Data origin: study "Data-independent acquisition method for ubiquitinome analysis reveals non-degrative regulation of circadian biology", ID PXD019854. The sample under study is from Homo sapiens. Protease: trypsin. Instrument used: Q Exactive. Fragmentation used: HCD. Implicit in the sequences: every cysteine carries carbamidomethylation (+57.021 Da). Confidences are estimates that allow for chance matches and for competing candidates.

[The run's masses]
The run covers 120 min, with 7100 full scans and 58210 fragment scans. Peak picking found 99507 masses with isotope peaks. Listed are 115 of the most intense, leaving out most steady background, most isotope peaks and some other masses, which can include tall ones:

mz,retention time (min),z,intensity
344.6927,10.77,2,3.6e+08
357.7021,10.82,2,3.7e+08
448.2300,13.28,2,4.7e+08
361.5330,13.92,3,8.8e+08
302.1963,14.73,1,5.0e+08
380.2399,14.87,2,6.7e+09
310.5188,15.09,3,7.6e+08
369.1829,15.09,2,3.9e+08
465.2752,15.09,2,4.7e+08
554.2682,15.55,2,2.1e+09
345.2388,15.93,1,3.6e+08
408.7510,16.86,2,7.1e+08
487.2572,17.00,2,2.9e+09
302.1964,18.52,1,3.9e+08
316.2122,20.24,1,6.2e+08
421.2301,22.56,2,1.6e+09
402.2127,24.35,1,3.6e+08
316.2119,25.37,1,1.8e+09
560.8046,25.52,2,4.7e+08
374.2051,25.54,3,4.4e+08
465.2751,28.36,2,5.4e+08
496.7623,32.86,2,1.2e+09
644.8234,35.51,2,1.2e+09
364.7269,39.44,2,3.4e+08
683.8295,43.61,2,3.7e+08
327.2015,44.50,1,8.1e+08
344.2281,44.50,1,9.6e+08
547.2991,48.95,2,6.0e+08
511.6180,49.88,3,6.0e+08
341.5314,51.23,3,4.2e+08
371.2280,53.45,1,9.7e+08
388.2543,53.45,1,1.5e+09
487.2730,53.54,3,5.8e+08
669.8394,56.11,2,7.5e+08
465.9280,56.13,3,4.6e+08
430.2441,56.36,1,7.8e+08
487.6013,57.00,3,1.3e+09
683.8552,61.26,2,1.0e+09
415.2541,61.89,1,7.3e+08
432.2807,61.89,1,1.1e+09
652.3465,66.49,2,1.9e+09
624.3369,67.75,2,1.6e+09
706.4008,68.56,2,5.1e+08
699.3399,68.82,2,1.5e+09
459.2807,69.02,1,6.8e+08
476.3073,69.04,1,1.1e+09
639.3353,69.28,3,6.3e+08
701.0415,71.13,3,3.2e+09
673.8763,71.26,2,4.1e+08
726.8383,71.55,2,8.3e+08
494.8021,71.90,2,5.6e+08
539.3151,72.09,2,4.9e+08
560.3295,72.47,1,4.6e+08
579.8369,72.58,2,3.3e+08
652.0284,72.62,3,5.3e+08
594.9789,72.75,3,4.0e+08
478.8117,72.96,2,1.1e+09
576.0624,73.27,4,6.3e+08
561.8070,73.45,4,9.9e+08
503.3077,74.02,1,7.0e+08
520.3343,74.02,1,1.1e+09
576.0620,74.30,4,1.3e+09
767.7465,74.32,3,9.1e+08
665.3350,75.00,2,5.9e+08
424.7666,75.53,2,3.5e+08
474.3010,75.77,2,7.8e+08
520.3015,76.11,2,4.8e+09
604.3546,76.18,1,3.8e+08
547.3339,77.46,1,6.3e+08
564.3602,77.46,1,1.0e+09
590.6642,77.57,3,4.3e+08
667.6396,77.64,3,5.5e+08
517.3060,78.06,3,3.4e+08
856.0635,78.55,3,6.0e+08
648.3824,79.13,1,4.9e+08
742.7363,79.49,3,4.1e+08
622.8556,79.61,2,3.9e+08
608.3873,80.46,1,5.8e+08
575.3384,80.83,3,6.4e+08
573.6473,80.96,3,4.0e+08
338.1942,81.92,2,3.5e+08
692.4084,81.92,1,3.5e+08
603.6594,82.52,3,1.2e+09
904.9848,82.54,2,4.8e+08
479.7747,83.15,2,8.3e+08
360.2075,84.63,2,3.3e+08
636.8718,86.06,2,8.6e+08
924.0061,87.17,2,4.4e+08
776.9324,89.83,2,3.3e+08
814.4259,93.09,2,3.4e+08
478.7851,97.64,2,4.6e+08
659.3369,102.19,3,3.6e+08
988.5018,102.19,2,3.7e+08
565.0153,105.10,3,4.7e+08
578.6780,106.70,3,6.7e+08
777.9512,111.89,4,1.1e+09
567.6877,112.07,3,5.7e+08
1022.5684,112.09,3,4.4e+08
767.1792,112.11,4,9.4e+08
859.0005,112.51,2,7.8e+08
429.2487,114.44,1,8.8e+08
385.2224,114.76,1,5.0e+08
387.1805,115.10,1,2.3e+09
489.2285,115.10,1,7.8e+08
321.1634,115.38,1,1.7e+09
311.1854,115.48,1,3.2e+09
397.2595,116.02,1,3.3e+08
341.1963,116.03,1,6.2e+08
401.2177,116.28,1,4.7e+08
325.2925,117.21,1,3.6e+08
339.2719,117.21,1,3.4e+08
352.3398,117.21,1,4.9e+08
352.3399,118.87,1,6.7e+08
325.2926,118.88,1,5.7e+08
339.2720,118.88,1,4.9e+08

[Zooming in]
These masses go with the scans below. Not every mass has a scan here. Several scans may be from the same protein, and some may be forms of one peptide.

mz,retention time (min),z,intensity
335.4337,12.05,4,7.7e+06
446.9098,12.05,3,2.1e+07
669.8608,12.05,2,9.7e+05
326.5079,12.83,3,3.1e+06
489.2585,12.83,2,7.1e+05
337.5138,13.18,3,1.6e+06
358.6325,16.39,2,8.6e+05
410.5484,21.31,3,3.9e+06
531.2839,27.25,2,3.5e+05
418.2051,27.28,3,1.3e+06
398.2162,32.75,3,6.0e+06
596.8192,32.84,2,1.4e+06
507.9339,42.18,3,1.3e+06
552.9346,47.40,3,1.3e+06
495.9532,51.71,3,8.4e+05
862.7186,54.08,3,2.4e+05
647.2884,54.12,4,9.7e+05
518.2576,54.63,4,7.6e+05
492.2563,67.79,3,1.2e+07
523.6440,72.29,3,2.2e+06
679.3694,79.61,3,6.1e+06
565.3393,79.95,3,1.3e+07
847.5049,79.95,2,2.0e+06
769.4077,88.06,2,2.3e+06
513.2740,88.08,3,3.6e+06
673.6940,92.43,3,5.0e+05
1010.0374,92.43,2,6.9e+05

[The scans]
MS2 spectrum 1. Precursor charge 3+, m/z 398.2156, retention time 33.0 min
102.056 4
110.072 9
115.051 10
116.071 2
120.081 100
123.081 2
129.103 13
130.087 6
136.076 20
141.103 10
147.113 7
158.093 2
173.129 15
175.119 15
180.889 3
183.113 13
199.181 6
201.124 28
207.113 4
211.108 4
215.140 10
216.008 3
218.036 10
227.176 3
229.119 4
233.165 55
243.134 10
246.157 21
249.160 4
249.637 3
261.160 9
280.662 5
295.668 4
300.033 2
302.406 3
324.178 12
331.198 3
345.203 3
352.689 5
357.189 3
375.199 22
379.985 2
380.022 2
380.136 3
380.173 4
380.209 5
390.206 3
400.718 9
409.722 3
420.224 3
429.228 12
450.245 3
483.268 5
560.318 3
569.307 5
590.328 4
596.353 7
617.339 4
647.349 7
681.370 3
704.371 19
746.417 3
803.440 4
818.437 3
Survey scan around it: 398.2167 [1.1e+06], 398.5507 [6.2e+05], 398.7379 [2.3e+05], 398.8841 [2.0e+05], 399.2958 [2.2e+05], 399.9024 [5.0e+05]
Peptide: FIEVSK(gg)EAR (firm)
From: Patatin-like phospholipase domain-containing protein 2 (PNPLA2, Q96AD5)
Interpreted peaks:
y1: 175.119
y2: 246.157
y3: 375.199
y4: 617.339
y5: 704.371
y5(2+): 352.689
y6: 803.440
b2: 261.160
b3: 390.206
b6: 818.437
b6(2+): 409.722
y1-17: 158.093
y3-18: 357.189
b6-18(2+): 400.718
a2: 233.165
internal-EV-28: 201.124
internal-EV-18: 211.108
internal-IE-28: 215.140
internal-EV: 229.119
internal-IE: 243.134
imm. E: 102.056
imm. F: 120.081

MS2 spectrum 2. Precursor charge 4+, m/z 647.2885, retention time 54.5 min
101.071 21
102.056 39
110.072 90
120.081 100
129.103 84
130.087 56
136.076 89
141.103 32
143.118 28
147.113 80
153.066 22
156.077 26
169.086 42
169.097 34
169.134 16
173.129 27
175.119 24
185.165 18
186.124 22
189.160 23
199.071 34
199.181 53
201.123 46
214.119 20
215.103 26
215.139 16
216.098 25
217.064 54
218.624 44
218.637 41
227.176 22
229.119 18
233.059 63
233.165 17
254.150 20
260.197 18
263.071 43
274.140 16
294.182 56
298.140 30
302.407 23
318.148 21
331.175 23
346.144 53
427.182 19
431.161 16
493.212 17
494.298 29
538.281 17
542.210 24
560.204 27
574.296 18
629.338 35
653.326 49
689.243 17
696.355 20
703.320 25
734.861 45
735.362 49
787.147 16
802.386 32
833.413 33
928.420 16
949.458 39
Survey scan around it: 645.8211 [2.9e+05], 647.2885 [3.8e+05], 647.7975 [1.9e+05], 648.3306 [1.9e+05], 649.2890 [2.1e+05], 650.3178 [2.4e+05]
Peptide: M(ox)DPAEEDTNVYTEK(gg)HSDSLFK (firm)
From: Syndecan-2 (SDC2, P34741)
Interpreted peaks:
y1: 147.113
y2: 294.182
y4: 494.298
y6: 696.355
y7: 833.413
y8(2+): 538.281
y10(2+): 653.326
y11(2+): 734.861
y15(2+): 949.458
b2: 263.071
b4: 431.161
b5: 560.204
b6: 689.243
y1-18: 129.103
y1-17: 130.087
b2-64: 199.071
internal-PAE: 298.140
internal-PAEE: 427.182
internal-PAEED: 542.210
imm. E: 102.056
imm. H: 110.072
imm. F: 120.081
imm. Y: 136.076
y11(2+) isotope: 735.362

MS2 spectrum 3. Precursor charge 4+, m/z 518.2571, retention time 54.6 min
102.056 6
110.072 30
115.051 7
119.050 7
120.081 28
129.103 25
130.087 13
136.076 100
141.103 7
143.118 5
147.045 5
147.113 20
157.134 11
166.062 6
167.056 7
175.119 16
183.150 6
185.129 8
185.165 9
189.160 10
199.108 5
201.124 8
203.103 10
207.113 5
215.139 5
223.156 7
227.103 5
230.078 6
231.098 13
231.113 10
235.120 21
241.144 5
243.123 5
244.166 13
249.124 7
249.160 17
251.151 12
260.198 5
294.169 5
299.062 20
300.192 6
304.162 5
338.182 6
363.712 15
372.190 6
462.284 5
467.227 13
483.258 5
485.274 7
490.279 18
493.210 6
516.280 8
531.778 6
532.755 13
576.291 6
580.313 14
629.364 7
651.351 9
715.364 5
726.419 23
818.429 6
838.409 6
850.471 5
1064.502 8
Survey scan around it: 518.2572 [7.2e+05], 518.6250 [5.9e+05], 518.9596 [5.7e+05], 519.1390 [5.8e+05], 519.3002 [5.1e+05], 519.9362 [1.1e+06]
Peptide: YLDNIHLHPEEEK(gg)YR (good)
From: UBX domain-containing protein 6 (UBXN6, Q9BZV1)
Interpreted peaks:
y1: 175.119
y2: 338.182
y5: 838.409
y7: 1064.502
y7(2+): 532.755
a2: 249.160
imm. E: 102.056
imm. H: 110.072
imm. Y: 136.076

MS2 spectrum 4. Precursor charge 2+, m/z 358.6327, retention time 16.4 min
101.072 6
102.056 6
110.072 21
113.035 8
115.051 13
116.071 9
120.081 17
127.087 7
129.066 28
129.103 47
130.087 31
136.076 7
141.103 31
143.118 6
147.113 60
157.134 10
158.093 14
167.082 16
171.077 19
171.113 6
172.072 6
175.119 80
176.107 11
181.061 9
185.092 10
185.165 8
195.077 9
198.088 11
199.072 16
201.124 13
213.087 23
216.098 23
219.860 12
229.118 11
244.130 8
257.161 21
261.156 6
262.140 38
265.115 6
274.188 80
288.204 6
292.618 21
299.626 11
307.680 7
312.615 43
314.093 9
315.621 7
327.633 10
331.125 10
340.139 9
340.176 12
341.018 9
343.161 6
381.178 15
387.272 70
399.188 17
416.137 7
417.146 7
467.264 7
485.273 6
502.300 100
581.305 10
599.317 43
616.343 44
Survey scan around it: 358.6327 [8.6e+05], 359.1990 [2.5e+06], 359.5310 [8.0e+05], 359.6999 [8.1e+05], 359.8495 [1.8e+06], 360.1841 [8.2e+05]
Peptide: no reliable match

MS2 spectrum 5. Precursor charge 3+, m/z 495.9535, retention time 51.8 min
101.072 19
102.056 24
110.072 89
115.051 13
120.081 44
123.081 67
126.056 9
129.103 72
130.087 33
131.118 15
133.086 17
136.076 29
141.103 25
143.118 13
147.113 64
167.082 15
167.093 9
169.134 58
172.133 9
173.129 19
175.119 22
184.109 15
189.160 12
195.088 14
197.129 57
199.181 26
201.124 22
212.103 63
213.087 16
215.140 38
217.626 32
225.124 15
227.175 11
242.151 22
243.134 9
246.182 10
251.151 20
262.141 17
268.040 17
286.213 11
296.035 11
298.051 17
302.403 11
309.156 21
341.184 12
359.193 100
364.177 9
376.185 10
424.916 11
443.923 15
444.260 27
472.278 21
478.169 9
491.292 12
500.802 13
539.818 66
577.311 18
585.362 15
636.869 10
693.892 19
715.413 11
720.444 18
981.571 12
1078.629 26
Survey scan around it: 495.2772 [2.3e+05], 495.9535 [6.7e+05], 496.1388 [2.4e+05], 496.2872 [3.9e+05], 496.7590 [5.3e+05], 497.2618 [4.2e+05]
Peptide: VPPNPPGK(gg)LLPDK (firm)
From: PHD finger protein 19 (PHF19, Q5T6S3)
Interpreted peaks:
y1: 147.113
y2: 262.141
y3: 359.193
y4: 472.278
y5: 585.362
y8: 981.571
y8(2+): 491.292
y9: 1078.629
y9(2+): 539.818
y12(2+): 693.892
b2: 197.129
y1-18: 129.103
y1-17: 130.087
y3-18: 341.184
a2: 169.134
internal-PPN: 309.156
internal-PPGK(gg)LL: 720.444

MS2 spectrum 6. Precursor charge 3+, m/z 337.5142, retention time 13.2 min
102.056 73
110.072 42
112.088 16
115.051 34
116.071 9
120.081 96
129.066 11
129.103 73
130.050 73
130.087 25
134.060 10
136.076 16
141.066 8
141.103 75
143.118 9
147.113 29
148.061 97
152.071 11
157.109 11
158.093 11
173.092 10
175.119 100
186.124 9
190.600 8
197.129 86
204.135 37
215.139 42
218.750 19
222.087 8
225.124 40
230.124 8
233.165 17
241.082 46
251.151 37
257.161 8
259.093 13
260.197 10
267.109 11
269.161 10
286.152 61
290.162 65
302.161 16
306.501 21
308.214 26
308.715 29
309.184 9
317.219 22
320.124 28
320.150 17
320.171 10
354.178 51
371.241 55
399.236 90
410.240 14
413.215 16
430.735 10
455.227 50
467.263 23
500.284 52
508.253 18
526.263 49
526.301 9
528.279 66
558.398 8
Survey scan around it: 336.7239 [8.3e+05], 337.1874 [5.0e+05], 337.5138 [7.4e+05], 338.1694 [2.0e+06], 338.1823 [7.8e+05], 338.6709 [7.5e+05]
Peptide: RELEMFGK isolated at M+1 (speculative)
Interpreted peaks:
y1: 147.113
y2: 204.135
b2: 286.152
b3: 399.236
b4: 528.279
y1-18: 129.103
y1-17: 130.087
y2-18: 186.124
y6-17(2+): 354.178
a3: 371.241
a4: 500.284
imm. E: 102.056
imm. R-17: 112.088
imm. F: 120.081

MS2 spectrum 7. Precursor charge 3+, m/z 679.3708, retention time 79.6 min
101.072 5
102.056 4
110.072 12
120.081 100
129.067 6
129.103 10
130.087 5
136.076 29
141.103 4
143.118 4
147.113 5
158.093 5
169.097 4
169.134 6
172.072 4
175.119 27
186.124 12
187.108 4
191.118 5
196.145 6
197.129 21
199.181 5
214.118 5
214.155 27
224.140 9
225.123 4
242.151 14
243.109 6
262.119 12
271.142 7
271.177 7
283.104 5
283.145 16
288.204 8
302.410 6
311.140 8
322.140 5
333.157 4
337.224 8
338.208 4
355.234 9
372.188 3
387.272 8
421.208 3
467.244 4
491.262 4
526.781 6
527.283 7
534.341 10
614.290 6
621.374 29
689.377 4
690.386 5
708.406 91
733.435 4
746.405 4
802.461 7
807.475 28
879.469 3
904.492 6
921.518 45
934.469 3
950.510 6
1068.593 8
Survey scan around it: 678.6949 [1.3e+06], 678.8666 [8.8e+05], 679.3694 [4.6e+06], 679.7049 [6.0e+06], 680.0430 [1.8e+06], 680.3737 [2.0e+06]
Peptide: QLLK(gg)EGNAFNVSSFVLR (firm)
From: Protein ABHD8 (ABHD8, Q96I13)
Interpreted peaks:
y1: 175.119
y2: 288.204
y3: 387.272
y4: 534.341
y5: 621.374
y6: 708.406
y7: 807.475
y8: 921.518
y9: 1068.593
b2: 242.151
b3: 355.234
y1-17: 158.093
y2-17: 271.177
y8-17: 904.492
b2-18: 224.140
b2-17: 225.123
b3-18: 337.224
b3-17: 338.208
b7-18: 879.469
b8-18: 950.510
a1: 101.072
a2: 214.155
internal-VS-18: 169.097
internal-GN: 172.072
internal-NV-28: 186.124
internal-VS: 187.108
internal-NV: 214.118
internal-GNA: 243.109
internal-FN: 262.119
internal-SSF: 322.140
internal-NAF: 333.157
internal-K(gg)E: 372.188
internal-VSSF: 421.208
imm. E: 102.056
imm. F: 120.081

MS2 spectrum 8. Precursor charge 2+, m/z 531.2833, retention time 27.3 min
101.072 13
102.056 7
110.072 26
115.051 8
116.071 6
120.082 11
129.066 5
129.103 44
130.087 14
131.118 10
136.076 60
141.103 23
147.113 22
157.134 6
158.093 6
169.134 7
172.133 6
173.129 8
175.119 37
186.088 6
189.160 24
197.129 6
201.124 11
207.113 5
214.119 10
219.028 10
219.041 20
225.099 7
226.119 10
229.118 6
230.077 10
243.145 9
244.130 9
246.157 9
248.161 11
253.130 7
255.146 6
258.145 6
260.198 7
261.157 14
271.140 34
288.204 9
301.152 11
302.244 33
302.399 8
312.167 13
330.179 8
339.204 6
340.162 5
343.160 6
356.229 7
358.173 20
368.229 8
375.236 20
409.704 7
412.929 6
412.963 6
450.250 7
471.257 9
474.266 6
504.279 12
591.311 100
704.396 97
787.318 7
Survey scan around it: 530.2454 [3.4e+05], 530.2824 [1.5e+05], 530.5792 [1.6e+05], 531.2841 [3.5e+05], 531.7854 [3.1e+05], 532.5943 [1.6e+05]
Peptide: DK(gg)ISESLR (good)
From: Utrophin (UTRN, P46939)
Interpreted peaks:
y1: 175.119
y2: 288.204
y3: 375.236
y4: 504.279
y5: 591.311
y6: 704.396
b2: 358.173
b3: 471.257
y1-17: 158.093
y4-17(2+): 244.130
b2-18: 340.162
a2: 330.179
imm. E: 102.056

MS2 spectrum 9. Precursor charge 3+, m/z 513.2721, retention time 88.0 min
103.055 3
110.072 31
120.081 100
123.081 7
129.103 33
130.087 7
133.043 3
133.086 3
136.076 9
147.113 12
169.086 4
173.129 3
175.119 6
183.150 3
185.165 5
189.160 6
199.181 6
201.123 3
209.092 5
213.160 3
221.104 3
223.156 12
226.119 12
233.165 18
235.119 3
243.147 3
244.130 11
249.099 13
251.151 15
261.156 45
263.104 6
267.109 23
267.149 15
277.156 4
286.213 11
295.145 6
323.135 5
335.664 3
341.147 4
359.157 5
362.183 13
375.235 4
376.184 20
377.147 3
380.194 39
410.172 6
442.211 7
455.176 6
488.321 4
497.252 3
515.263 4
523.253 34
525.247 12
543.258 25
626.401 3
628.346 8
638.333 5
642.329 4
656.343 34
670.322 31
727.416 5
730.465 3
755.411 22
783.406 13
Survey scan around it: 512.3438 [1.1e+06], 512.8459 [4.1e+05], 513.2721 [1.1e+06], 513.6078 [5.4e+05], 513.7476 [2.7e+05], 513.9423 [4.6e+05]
Peptide: EHLYLVLFFDNK (firm)
From: Peregrin (BRPF1, P55201)
Interpreted peaks:
y1: 147.113
y2: 261.156
y3: 376.184
y4: 523.253
y5: 670.322
y5(2+): 335.664
y6: 783.406
b2: 267.109
b3: 380.194
b4: 543.258
b5: 656.343
b6: 755.411
y1-18: 129.103
y1-17: 130.087
y2-18: 243.147
y2-17: 244.130
y3-17: 359.157
b2-18: 249.099
b3-18: 362.183
b4-18: 525.247
b5-18: 638.333
a4: 515.263
a5: 628.346
a6: 727.416
internal-LV-28: 185.165
internal-LV: 213.160
internal-HL-28: 223.156
internal-HL: 251.151
internal-FD: 263.104
internal-FF-28: 267.149
internal-LY: 277.156
internal-FF: 295.145
internal-FDN: 377.147
internal-FFD: 410.172
imm. H: 110.072
imm. F: 120.081
imm. Y: 136.076

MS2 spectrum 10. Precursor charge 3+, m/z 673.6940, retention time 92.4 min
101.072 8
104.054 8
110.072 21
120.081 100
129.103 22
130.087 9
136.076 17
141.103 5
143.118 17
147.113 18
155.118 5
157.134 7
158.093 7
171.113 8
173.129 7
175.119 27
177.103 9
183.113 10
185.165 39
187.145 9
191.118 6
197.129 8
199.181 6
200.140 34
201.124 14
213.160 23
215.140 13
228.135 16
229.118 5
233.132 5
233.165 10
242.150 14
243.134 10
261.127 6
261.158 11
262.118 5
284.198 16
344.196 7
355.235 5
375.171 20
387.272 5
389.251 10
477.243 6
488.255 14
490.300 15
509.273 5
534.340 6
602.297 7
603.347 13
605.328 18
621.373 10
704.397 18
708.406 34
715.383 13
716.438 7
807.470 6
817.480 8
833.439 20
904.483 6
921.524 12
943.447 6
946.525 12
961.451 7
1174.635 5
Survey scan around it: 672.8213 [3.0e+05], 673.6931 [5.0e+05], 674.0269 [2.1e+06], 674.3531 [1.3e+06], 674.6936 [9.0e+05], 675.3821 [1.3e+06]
Compared with scan 7, the neutral mass is about 17.03 Da lighter. Recurring here: scan 7's y1, y3, y4, y5, y6, y7 and y8.
Peptide: (pyro)-QLLK(gg)EGNAFNVSSFVLR (good)
From: Protein ABHD8 (ABHD8, Q96I13)
Interpreted peaks:
y1: 175.119
y3: 387.272
y4: 534.340
y5: 621.373
y6: 708.406
y7: 807.470
y8: 921.524
y1-17: 158.093
y8-17: 904.483
a2: 197.129
imm. Q: 101.072
imm. F: 120.081

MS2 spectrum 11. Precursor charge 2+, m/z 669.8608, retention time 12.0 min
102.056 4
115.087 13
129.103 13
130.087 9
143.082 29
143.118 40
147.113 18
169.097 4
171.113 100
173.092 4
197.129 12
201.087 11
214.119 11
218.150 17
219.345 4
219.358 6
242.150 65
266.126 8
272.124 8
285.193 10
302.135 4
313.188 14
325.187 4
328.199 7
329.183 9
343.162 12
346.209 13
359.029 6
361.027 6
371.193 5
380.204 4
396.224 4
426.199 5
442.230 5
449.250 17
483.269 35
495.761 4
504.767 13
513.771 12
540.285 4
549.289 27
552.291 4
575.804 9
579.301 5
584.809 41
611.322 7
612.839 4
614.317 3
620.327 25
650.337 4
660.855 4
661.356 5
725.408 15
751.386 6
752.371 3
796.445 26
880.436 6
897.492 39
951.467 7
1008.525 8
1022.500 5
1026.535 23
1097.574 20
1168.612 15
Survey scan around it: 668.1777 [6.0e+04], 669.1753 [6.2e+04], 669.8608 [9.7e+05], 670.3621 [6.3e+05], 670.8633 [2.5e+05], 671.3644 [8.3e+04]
Peptide: VAAAETAK(gg)HQAK (firm)
From: Utrophin (UTRN, P46939) (or a close relative)
Interpreted peaks:
y1: 147.113
y2: 218.150
y3: 346.209
y4: 483.269
y5: 725.408
y6: 796.445
y7: 897.492
y7(2+): 449.250
y8: 1026.535
y8(2+): 513.771
y9: 1097.574
y9(2+): 549.289
y10: 1168.612
y10(2+): 584.809
y11(2+): 620.327
b2: 171.113
b3: 242.150
b4: 313.188
b5: 442.230
b7: 614.317
y1-18: 129.103
y1-17: 130.087
y3-18: 328.199
y3-17: 329.183
y8-18: 1008.525
y8-18(2+): 504.767
y9-18(2+): 540.285
y10-18(2+): 575.804
y11-18(2+): 611.322
a2: 143.118
a4: 285.193
precursor-18(2+): 660.855
internal-AA-28: 115.087
internal-AA: 143.082
internal-TA: 173.092
internal-AE: 201.087
internal-AAA: 214.119
internal-HQ: 266.126
internal-AAE: 272.124
internal-AET: 302.135
internal-AAAE: 343.162
internal-K(gg)H: 380.204
internal-TAK(gg)H: 552.291
internal-AK(gg)HQ: 579.301
imm. E: 102.056
precursor-18(2+) isotope: 661.356

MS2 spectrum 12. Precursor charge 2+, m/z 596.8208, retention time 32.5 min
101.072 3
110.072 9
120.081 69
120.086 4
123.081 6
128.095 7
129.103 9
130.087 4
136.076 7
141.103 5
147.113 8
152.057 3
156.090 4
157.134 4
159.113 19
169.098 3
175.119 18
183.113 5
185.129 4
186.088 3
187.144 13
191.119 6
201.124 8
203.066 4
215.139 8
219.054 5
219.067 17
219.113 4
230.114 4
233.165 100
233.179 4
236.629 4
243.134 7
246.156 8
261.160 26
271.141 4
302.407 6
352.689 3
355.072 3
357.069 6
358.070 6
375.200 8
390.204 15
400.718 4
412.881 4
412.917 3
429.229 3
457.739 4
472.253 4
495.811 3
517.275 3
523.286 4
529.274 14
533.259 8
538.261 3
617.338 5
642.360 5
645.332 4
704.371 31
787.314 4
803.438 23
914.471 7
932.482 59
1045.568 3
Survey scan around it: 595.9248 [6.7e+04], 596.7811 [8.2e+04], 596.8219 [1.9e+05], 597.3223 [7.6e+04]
Same neutral mass as scan 1, in a different charge state and at about the same time. Shared peaks include scan 1's b3, y1, y2, y3, y4, y5, y5(2+) and y6.
Peptide: FIEVSK(gg)EAR (firm)
From: Patatin-like phospholipase domain-containing protein 2 (PNPLA2, Q96AD5)
Interpreted peaks:
y1: 175.119
y2: 246.156
y3: 375.200
y4: 617.338
y5: 704.371
y5(2+): 352.689
y6: 803.438
y7: 932.482
y8: 1045.568
y8(2+): 523.286
b2: 261.160
b3: 390.204
y7-18: 914.471
y7-18(2+): 457.739
b6-18(2+): 400.718
a2: 233.165
internal-IE-28: 215.139
internal-IE: 243.134
imm. F: 120.081

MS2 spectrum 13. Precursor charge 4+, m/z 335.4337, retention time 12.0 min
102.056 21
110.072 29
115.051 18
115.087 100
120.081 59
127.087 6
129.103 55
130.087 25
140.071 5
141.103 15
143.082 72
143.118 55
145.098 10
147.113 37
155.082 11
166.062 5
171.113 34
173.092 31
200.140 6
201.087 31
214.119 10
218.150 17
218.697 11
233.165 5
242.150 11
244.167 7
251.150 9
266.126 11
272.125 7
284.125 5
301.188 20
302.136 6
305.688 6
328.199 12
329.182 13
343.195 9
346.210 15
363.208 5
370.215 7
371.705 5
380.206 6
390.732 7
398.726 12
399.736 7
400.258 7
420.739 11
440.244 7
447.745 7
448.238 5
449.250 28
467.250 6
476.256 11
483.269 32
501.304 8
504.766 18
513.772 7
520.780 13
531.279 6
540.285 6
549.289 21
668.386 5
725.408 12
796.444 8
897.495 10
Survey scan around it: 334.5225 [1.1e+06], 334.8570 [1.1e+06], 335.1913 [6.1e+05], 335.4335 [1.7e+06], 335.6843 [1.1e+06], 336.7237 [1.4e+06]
The same neutral mass as scan 11, at another charge and at about the same time. Recurring here: scan 11's y3, y4, y5, y6, y7, y7(2+), y8(2+) and y9(2+).
Peptide: VAAAETAK(gg)HQAK (firm)
From: Utrophin (UTRN, P46939) (or a close relative)
Interpreted peaks:
y1: 147.113
y2: 218.150
y3: 346.210
y4: 483.269
y5: 725.408
y5(2+): 363.208
y6: 796.444
y6(2+): 398.726
y7: 897.495
y7(2+): 449.250
y8(2+): 513.772
y9(2+): 549.289
b2: 171.113
b3: 242.150
y1-18: 129.103
y1-17: 130.087
y2-18: 200.140
y3-18: 328.199
y3-17: 329.182
y7-18(2+): 440.244
y8-18(2+): 504.766
y9-18(2+): 540.285
a2: 143.118
internal-AAA: 214.119
internal-AAE: 272.125
internal-AET-18: 284.125
internal-AET: 302.136
imm. E: 102.056
imm. H: 110.072

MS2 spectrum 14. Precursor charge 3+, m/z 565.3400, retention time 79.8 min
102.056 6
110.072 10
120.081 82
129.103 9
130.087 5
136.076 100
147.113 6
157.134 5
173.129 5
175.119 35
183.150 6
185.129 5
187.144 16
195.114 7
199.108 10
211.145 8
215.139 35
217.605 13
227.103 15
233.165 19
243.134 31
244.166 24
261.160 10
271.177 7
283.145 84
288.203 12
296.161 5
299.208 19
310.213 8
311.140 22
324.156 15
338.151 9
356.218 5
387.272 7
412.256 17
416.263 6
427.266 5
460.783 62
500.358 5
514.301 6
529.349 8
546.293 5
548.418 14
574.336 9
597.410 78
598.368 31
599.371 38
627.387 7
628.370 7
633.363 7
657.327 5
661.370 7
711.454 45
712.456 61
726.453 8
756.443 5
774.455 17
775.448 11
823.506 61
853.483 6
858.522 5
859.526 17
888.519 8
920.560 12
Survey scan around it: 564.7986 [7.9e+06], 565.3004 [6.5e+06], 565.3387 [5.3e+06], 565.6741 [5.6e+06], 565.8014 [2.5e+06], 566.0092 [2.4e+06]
Peptide: LSK(gg)ALFPPEPLVLR (firm)
From: Patatin-like phospholipase domain-containing protein 2 (PNPLA2, Q96AD5)
Interpreted peaks:
y1: 175.119
y2: 288.203
y3: 387.272
y4: 500.358
y5: 597.410
y5(2+): 299.208
y6: 726.453
y7: 823.506
y7(2+): 412.256
y8: 920.560
y8(2+): 460.783
b4: 514.301
b5: 627.387
b6: 774.455
y2-17: 271.177
b6-18: 756.443
a2: 173.129
internal-PLV: 310.213
internal-PPE: 324.156
internal-K(gg)AL: 427.266
internal-K(gg)ALF: 574.336
internal-PPEPLV: 633.363
imm. E: 102.056
imm. F: 120.081

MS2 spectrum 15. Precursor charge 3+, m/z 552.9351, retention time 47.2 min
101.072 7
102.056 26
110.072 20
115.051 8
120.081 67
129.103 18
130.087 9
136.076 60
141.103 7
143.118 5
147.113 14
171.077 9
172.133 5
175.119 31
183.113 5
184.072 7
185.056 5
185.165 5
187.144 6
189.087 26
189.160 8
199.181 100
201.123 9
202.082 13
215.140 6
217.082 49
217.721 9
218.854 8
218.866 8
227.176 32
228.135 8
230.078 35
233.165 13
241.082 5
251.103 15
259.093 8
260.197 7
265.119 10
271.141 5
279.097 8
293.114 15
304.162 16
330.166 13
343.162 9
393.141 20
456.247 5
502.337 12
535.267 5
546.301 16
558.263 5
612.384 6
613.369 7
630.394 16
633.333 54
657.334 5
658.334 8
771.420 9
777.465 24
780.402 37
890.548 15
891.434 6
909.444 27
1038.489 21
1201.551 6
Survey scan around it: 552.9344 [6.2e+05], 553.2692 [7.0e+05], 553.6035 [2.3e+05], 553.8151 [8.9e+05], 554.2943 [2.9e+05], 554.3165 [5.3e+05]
Peptide: IINDYEEFSK(gg)ER (firm)
From: Caspase-8 (CASP8, Q14790)
Interpreted peaks:
y1: 175.119
y2: 304.162
y3: 546.301
y4: 633.333
y5: 780.402
y6: 909.444
y7: 1038.489
y8: 1201.551
b2: 227.176
b4: 456.247
y6-18: 891.434
a2: 199.181
internal-ND-28: 202.082
internal-IN: 228.135
internal-ND: 230.078
internal-EE-18: 241.082
internal-DY-28: 251.103
internal-EE: 259.093
internal-YE-28: 265.119
internal-DY: 279.097
internal-YE: 293.114
internal-IND: 343.162
internal-NDY: 393.141
imm. E: 102.056
imm. F: 120.081
imm. Y: 136.076

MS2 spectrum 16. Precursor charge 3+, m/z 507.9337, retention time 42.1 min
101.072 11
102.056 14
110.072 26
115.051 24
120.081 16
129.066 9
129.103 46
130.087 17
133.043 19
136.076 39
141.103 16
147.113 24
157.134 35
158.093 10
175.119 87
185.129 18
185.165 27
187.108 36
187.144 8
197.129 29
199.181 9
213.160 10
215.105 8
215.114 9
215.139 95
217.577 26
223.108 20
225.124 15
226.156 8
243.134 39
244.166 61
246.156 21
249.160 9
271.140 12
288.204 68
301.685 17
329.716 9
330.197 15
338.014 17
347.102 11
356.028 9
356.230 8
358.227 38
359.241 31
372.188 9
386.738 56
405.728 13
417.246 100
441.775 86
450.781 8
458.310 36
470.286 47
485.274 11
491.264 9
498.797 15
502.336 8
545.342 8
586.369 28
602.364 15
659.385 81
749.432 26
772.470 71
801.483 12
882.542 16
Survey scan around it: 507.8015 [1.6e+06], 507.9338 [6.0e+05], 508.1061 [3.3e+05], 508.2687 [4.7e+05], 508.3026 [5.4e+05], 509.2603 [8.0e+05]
Peptide: LACGEK(gg)YQVLAR (firm)
From: PHD finger protein 19 (PHF19, Q5T6S3)
Interpreted peaks:
y1: 175.119
y2: 246.156
y3: 359.241
y4: 458.310
y5: 586.369
y6: 749.432
b2: 185.129
y1-17: 158.093
a2: 157.134
imm. Q: 101.072
imm. E: 102.056
imm. C(cam): 133.043
imm. Y: 136.076

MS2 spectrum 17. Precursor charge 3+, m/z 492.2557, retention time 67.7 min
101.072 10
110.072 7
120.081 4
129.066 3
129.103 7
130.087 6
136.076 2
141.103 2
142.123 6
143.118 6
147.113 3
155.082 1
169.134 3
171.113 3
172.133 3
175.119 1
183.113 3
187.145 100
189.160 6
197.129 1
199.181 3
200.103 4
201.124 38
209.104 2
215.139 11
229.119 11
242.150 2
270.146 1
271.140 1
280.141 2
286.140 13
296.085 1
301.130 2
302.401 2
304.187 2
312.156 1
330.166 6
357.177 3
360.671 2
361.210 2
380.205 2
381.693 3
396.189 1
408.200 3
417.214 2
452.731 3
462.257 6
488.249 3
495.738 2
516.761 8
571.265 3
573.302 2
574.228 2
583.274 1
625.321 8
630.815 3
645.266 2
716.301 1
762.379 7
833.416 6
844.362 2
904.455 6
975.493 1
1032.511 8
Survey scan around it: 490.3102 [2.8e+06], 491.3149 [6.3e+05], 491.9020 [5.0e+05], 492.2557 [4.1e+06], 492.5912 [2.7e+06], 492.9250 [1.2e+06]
Peptide: none found

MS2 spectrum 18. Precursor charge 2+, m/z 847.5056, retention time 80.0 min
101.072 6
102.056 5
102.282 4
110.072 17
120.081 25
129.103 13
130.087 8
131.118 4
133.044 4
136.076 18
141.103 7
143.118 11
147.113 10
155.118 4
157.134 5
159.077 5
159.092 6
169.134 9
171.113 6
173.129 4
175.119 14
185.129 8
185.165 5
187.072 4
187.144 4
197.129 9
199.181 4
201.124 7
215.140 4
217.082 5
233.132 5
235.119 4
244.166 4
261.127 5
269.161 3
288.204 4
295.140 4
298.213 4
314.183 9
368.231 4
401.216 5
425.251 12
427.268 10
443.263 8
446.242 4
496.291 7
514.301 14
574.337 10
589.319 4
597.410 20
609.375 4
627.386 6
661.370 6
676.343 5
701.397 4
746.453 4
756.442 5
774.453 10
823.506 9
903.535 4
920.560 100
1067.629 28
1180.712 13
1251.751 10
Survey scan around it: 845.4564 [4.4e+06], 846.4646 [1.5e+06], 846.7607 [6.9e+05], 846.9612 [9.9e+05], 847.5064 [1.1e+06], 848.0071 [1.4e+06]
Same neutral mass as scan 14, in a different charge state and at about the same time. The peaks in common include scan 14's b4, b5, b6, y1, y2, y5, y7 and y8.
Peptide: LSK(gg)ALFPPEPLVLR (firm)
From: Patatin-like phospholipase domain-containing protein 2 (PNPLA2, Q96AD5)
Interpreted peaks:
y1: 175.119
y2: 288.204
y5: 597.410
y7: 823.506
y8: 920.560
y9: 1067.629
y10: 1180.712
y11: 1251.751
b2: 201.124
b3: 443.263
b4: 514.301
b5: 627.386
b6: 774.453
y8-17: 903.535
b3-18: 425.251
b4-18: 496.291
b5-18: 609.375
b6-18: 756.442
b10-17(2+): 589.319
a2: 173.129
internal-AL-28: 157.134
internal-AL: 185.129
internal-K(gg)A: 314.183
internal-SK(gg)A: 401.216
internal-K(gg)AL: 427.268
internal-K(gg)ALF: 574.337
imm. E: 102.056
imm. F: 120.081

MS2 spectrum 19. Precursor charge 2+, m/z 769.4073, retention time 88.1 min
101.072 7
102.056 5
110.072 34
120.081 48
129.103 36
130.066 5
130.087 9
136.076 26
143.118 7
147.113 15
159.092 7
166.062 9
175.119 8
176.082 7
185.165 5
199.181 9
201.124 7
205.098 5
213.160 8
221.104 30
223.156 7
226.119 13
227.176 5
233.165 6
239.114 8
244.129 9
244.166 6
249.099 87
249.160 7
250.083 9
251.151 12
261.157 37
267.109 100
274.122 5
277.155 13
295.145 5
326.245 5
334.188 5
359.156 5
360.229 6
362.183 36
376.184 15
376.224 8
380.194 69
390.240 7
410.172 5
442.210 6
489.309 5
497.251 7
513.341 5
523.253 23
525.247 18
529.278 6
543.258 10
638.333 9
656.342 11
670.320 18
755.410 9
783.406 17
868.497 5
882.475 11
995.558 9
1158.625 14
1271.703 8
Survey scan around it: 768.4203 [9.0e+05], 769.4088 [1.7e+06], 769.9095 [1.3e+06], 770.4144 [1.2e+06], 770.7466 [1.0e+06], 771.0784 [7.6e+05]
Same neutral mass as scan 9, at another charge and at about the same time. Recurring here: that scan's b5, b6, y1, y2, y3, y4, y5 and y6.
Peptide: EHLYLVLFFDNK (firm)
From: Peregrin (BRPF1, P55201)
Interpreted peaks:
y1: 147.113
y2: 261.157
y3: 376.184
y4: 523.253
y5: 670.320
y6: 783.406
y7: 882.475
y8: 995.558
y9: 1158.625
y10: 1271.703
b2: 267.109
b3: 380.194
b4: 543.258
b5: 656.342
b6: 755.410
b7: 868.497
y1-18: 129.103
y1-17: 130.087
y2-17: 244.129
y3-17: 359.156
b2-18: 249.099
b3-18: 362.183
b4-18: 525.247
b5-18: 638.333
a1: 102.056
a2: 239.114
internal-LV-28: 185.165
internal-LV: 213.160
internal-HL-28: 223.156
internal-LY-28: 249.160
internal-HL: 251.151
internal-LY: 277.155
internal-FF: 295.145
internal-LVL: 326.245
internal-VLF: 360.229
internal-YLV: 376.224
internal-LYL: 390.240
internal-FFD: 410.172
internal-LYLV: 489.309
imm. H: 110.072
imm. F: 120.081
imm. Y: 136.076

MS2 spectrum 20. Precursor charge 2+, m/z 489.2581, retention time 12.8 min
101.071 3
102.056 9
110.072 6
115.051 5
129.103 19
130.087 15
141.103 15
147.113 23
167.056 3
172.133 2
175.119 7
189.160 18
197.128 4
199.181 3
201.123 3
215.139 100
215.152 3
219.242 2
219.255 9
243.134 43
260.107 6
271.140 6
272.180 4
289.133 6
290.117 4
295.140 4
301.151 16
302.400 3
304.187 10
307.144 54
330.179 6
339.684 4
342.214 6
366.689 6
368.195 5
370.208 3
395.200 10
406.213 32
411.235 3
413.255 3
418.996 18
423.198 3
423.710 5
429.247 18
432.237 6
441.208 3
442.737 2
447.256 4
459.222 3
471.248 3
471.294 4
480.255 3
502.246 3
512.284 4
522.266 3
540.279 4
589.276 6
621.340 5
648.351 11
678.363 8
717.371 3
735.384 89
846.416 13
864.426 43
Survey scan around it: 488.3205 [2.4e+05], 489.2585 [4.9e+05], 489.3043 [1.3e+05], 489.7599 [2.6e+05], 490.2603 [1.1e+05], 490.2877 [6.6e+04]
Peptide: IESK(gg)VCK (firm)
From: Centromere protein U (CENPU, Q71F23)
Interpreted peaks:
y1: 147.113
y2: 307.144
y3: 406.213
y4: 648.351
y5: 735.384
y5(2+): 368.195
y6: 864.426
b2: 243.134
y1-18: 129.103
y1-17: 130.087
y2-18: 289.133
y2-17: 290.117
y5-18: 717.371
y6-18: 846.416
y6-18(2+): 423.710
a2: 215.139
precursor-18(2+): 480.255
internal-VC: 260.107
internal-SK(gg): 330.179
internal-K(gg)V: 342.214
internal-SK(gg)V-18: 411.235
internal-SK(gg)V: 429.247
internal-ESK(gg)-18: 441.208
internal-ESK(gg): 459.222
internal-K(gg)VC: 502.246
internal-SK(gg)VC: 589.276
imm. E: 102.056

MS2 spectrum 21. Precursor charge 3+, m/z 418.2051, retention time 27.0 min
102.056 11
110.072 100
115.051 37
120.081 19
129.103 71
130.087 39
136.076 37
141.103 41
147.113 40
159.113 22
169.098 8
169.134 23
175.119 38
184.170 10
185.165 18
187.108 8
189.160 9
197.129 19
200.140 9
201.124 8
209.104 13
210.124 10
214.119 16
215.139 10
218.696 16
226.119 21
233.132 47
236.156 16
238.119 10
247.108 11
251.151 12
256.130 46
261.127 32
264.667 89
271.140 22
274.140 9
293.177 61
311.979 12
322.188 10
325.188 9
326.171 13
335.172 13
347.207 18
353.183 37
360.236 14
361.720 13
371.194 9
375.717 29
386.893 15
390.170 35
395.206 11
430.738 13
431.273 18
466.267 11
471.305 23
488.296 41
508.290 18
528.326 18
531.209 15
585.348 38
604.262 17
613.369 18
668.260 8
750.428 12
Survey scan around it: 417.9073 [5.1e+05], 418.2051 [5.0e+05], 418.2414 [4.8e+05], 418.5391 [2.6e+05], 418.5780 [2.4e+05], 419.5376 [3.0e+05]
Peptide: M(ox)LEYDPAK(gg)R (firm)
From: Dual specificity protein kinase CLK1 (CLK1, P49759)
Interpreted peaks:
y1: 175.119
y3: 488.296
y4: 585.348
y4(2+): 293.177
b2: 261.127
b3: 390.170
b5: 668.260
b2-64: 197.129
b3-64: 326.171
b5-64: 604.262
a2: 233.132
imm. E: 102.056
imm. Y: 136.076

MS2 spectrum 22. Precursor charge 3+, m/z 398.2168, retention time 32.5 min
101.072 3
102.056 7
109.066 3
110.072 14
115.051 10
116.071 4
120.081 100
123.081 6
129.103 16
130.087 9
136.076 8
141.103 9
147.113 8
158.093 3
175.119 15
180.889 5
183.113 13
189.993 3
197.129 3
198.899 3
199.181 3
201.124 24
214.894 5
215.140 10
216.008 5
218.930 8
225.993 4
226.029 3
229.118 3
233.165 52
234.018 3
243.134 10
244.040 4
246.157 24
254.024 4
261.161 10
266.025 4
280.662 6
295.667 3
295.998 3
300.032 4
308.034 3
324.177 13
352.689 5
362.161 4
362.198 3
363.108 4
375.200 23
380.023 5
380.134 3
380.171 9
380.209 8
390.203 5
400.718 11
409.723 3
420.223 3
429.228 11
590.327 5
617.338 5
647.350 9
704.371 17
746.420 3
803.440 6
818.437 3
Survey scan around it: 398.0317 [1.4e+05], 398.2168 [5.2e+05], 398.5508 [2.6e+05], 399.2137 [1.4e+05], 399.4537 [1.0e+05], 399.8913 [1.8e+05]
Same neutral mass as scan 12, in a different charge state and at about the same time. The peaks in common include scan 12's b3, y1, y2, y3, y4, y5, y5(2+) and y6.
Peptide: FIEVSK(gg)EAR (firm)
From: Patatin-like phospholipase domain-containing protein 2 (PNPLA2, Q96AD5)
Interpreted peaks:
y1: 175.119
y2: 246.157
y3: 375.200
y4: 617.338
y5: 704.371
y5(2+): 352.689
y6: 803.440
b2: 261.161
b3: 390.203
b6: 818.437
b6(2+): 409.723
y1-17: 158.093
b6-18(2+): 400.718
a2: 233.165
internal-EV-28: 201.124
internal-IE-28: 215.140
internal-EV: 229.118
internal-IE: 243.134
imm. E: 102.056
imm. F: 120.081

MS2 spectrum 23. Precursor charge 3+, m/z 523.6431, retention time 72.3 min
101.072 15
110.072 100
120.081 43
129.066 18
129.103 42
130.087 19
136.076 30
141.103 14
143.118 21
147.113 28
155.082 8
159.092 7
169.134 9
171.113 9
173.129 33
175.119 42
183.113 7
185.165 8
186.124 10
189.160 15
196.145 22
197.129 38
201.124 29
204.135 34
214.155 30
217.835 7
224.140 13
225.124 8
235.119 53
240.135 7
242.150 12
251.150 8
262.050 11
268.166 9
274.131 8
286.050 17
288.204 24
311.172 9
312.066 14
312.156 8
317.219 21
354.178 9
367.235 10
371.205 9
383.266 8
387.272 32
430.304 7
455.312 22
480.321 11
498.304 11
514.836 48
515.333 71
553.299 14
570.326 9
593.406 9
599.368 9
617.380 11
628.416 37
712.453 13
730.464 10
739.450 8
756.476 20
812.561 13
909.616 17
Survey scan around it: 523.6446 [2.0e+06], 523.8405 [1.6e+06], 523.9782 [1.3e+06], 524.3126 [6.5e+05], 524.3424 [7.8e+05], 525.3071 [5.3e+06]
Peptide: QISLEK(gg)QLQVLR (firm)
From: Utrophin (UTRN, P46939)
Interpreted peaks:
y1: 175.119
y2: 288.204
y3: 387.272
y4: 515.333
y5: 628.416
y6: 756.476
b2: 242.150
y4-17: 498.304
y6-17: 739.450
b2-18: 224.140
b2-17: 225.124
b3-18: 311.172
b3-17: 312.156
b5-18: 553.299
a1: 101.072
a2: 214.155
Likely co-fragmented peptide: HPGLVLILGK [z=2] - y1 147.113, y2 204.135, b2 235.119, y3 317.219, y4 430.304, b6 617.380, b7 730.464, y8 812.561, y9 909.616

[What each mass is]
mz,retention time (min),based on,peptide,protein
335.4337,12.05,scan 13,VAAAETAK(gg)HQAK,UTRN (or a close relative)
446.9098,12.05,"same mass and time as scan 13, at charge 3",VAAAETAK(gg)HQAK,UTRN (or a close relative)
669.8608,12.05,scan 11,VAAAETAK(gg)HQAK,UTRN (or a close relative)
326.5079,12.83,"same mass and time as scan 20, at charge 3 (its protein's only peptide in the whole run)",IESK(gg)VCK,CENPU (rests on one peptide)
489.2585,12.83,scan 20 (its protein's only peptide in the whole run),IESK(gg)VCK,CENPU (rests on one peptide)
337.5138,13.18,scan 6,RELEMFGK isolated at M+1 (only a guess),-
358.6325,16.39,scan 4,unassigned,-
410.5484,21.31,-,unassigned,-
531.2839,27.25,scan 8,DK(gg)ISESLR,UTRN
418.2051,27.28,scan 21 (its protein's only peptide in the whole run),M(ox)LEYDPAK(gg)R,CLK1 (rests on one peptide)
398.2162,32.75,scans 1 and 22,FIEVSK(gg)EAR,PNPLA2
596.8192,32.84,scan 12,FIEVSK(gg)EAR,PNPLA2
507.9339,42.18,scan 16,LACGEK(gg)YQVLAR,PHF19
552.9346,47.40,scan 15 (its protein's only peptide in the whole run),IINDYEEFSK(gg)ER,CASP8 (rests on one peptide)
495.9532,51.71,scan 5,VPPNPPGK(gg)LLPDK,PHF19
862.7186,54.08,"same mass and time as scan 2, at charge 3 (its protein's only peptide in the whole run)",M(ox)DPAEEDTNVYTEK(gg)HSDSLFK,SDC2 (rests on one peptide)
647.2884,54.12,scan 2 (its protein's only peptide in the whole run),M(ox)DPAEEDTNVYTEK(gg)HSDSLFK,SDC2 (rests on one peptide)
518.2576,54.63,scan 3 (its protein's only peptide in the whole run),YLDNIHLHPEEEK(gg)YR,UBXN6 (rests on one peptide)
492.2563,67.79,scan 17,unassigned,-
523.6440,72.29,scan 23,QISLEK(gg)QLQVLR,UTRN
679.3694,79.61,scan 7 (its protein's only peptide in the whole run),QLLK(gg)EGNAFNVSSFVLR,ABHD8 (rests on one peptide)
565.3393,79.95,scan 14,LSK(gg)ALFPPEPLVLR,PNPLA2
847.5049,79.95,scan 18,LSK(gg)ALFPPEPLVLR,PNPLA2
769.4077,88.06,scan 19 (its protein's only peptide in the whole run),EHLYLVLFFDNK,BRPF1 (rests on one peptide)
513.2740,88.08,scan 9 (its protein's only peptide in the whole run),EHLYLVLFFDNK,BRPF1 (rests on one peptide)
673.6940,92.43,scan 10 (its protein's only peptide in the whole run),(pyro)-QLLK(gg)EGNAFNVSSFVLR,ABHD8 (rests on one peptide)
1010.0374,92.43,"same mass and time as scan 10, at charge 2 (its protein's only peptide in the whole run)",(pyro)-QLLK(gg)EGNAFNVSSFVLR,ABHD8 (rests on one peptide)

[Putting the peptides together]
- Scans 1, 12, 14, 18 and 22: 2 peptides of Patatin-like phospholipase domain-containing protein 2 (PNPLA2, Q96AD5). These scans cover residues 69-77 and 222-235 of its 504 residues.
- Scans 5 and 16: 2 peptides of PHD finger protein 19 (PHF19, Q5T6S3). These scans cover residues 343-355 and 549-560 of its 580 residues.
- Scans 8, 11, 13 and 23: 3 peptides of Utrophin (UTRN, P46939). These scans cover residues 1329-1340, 2158-2165 and 3058-3069 of its 3433 residues. 1 of the peptides could also come from a close relative.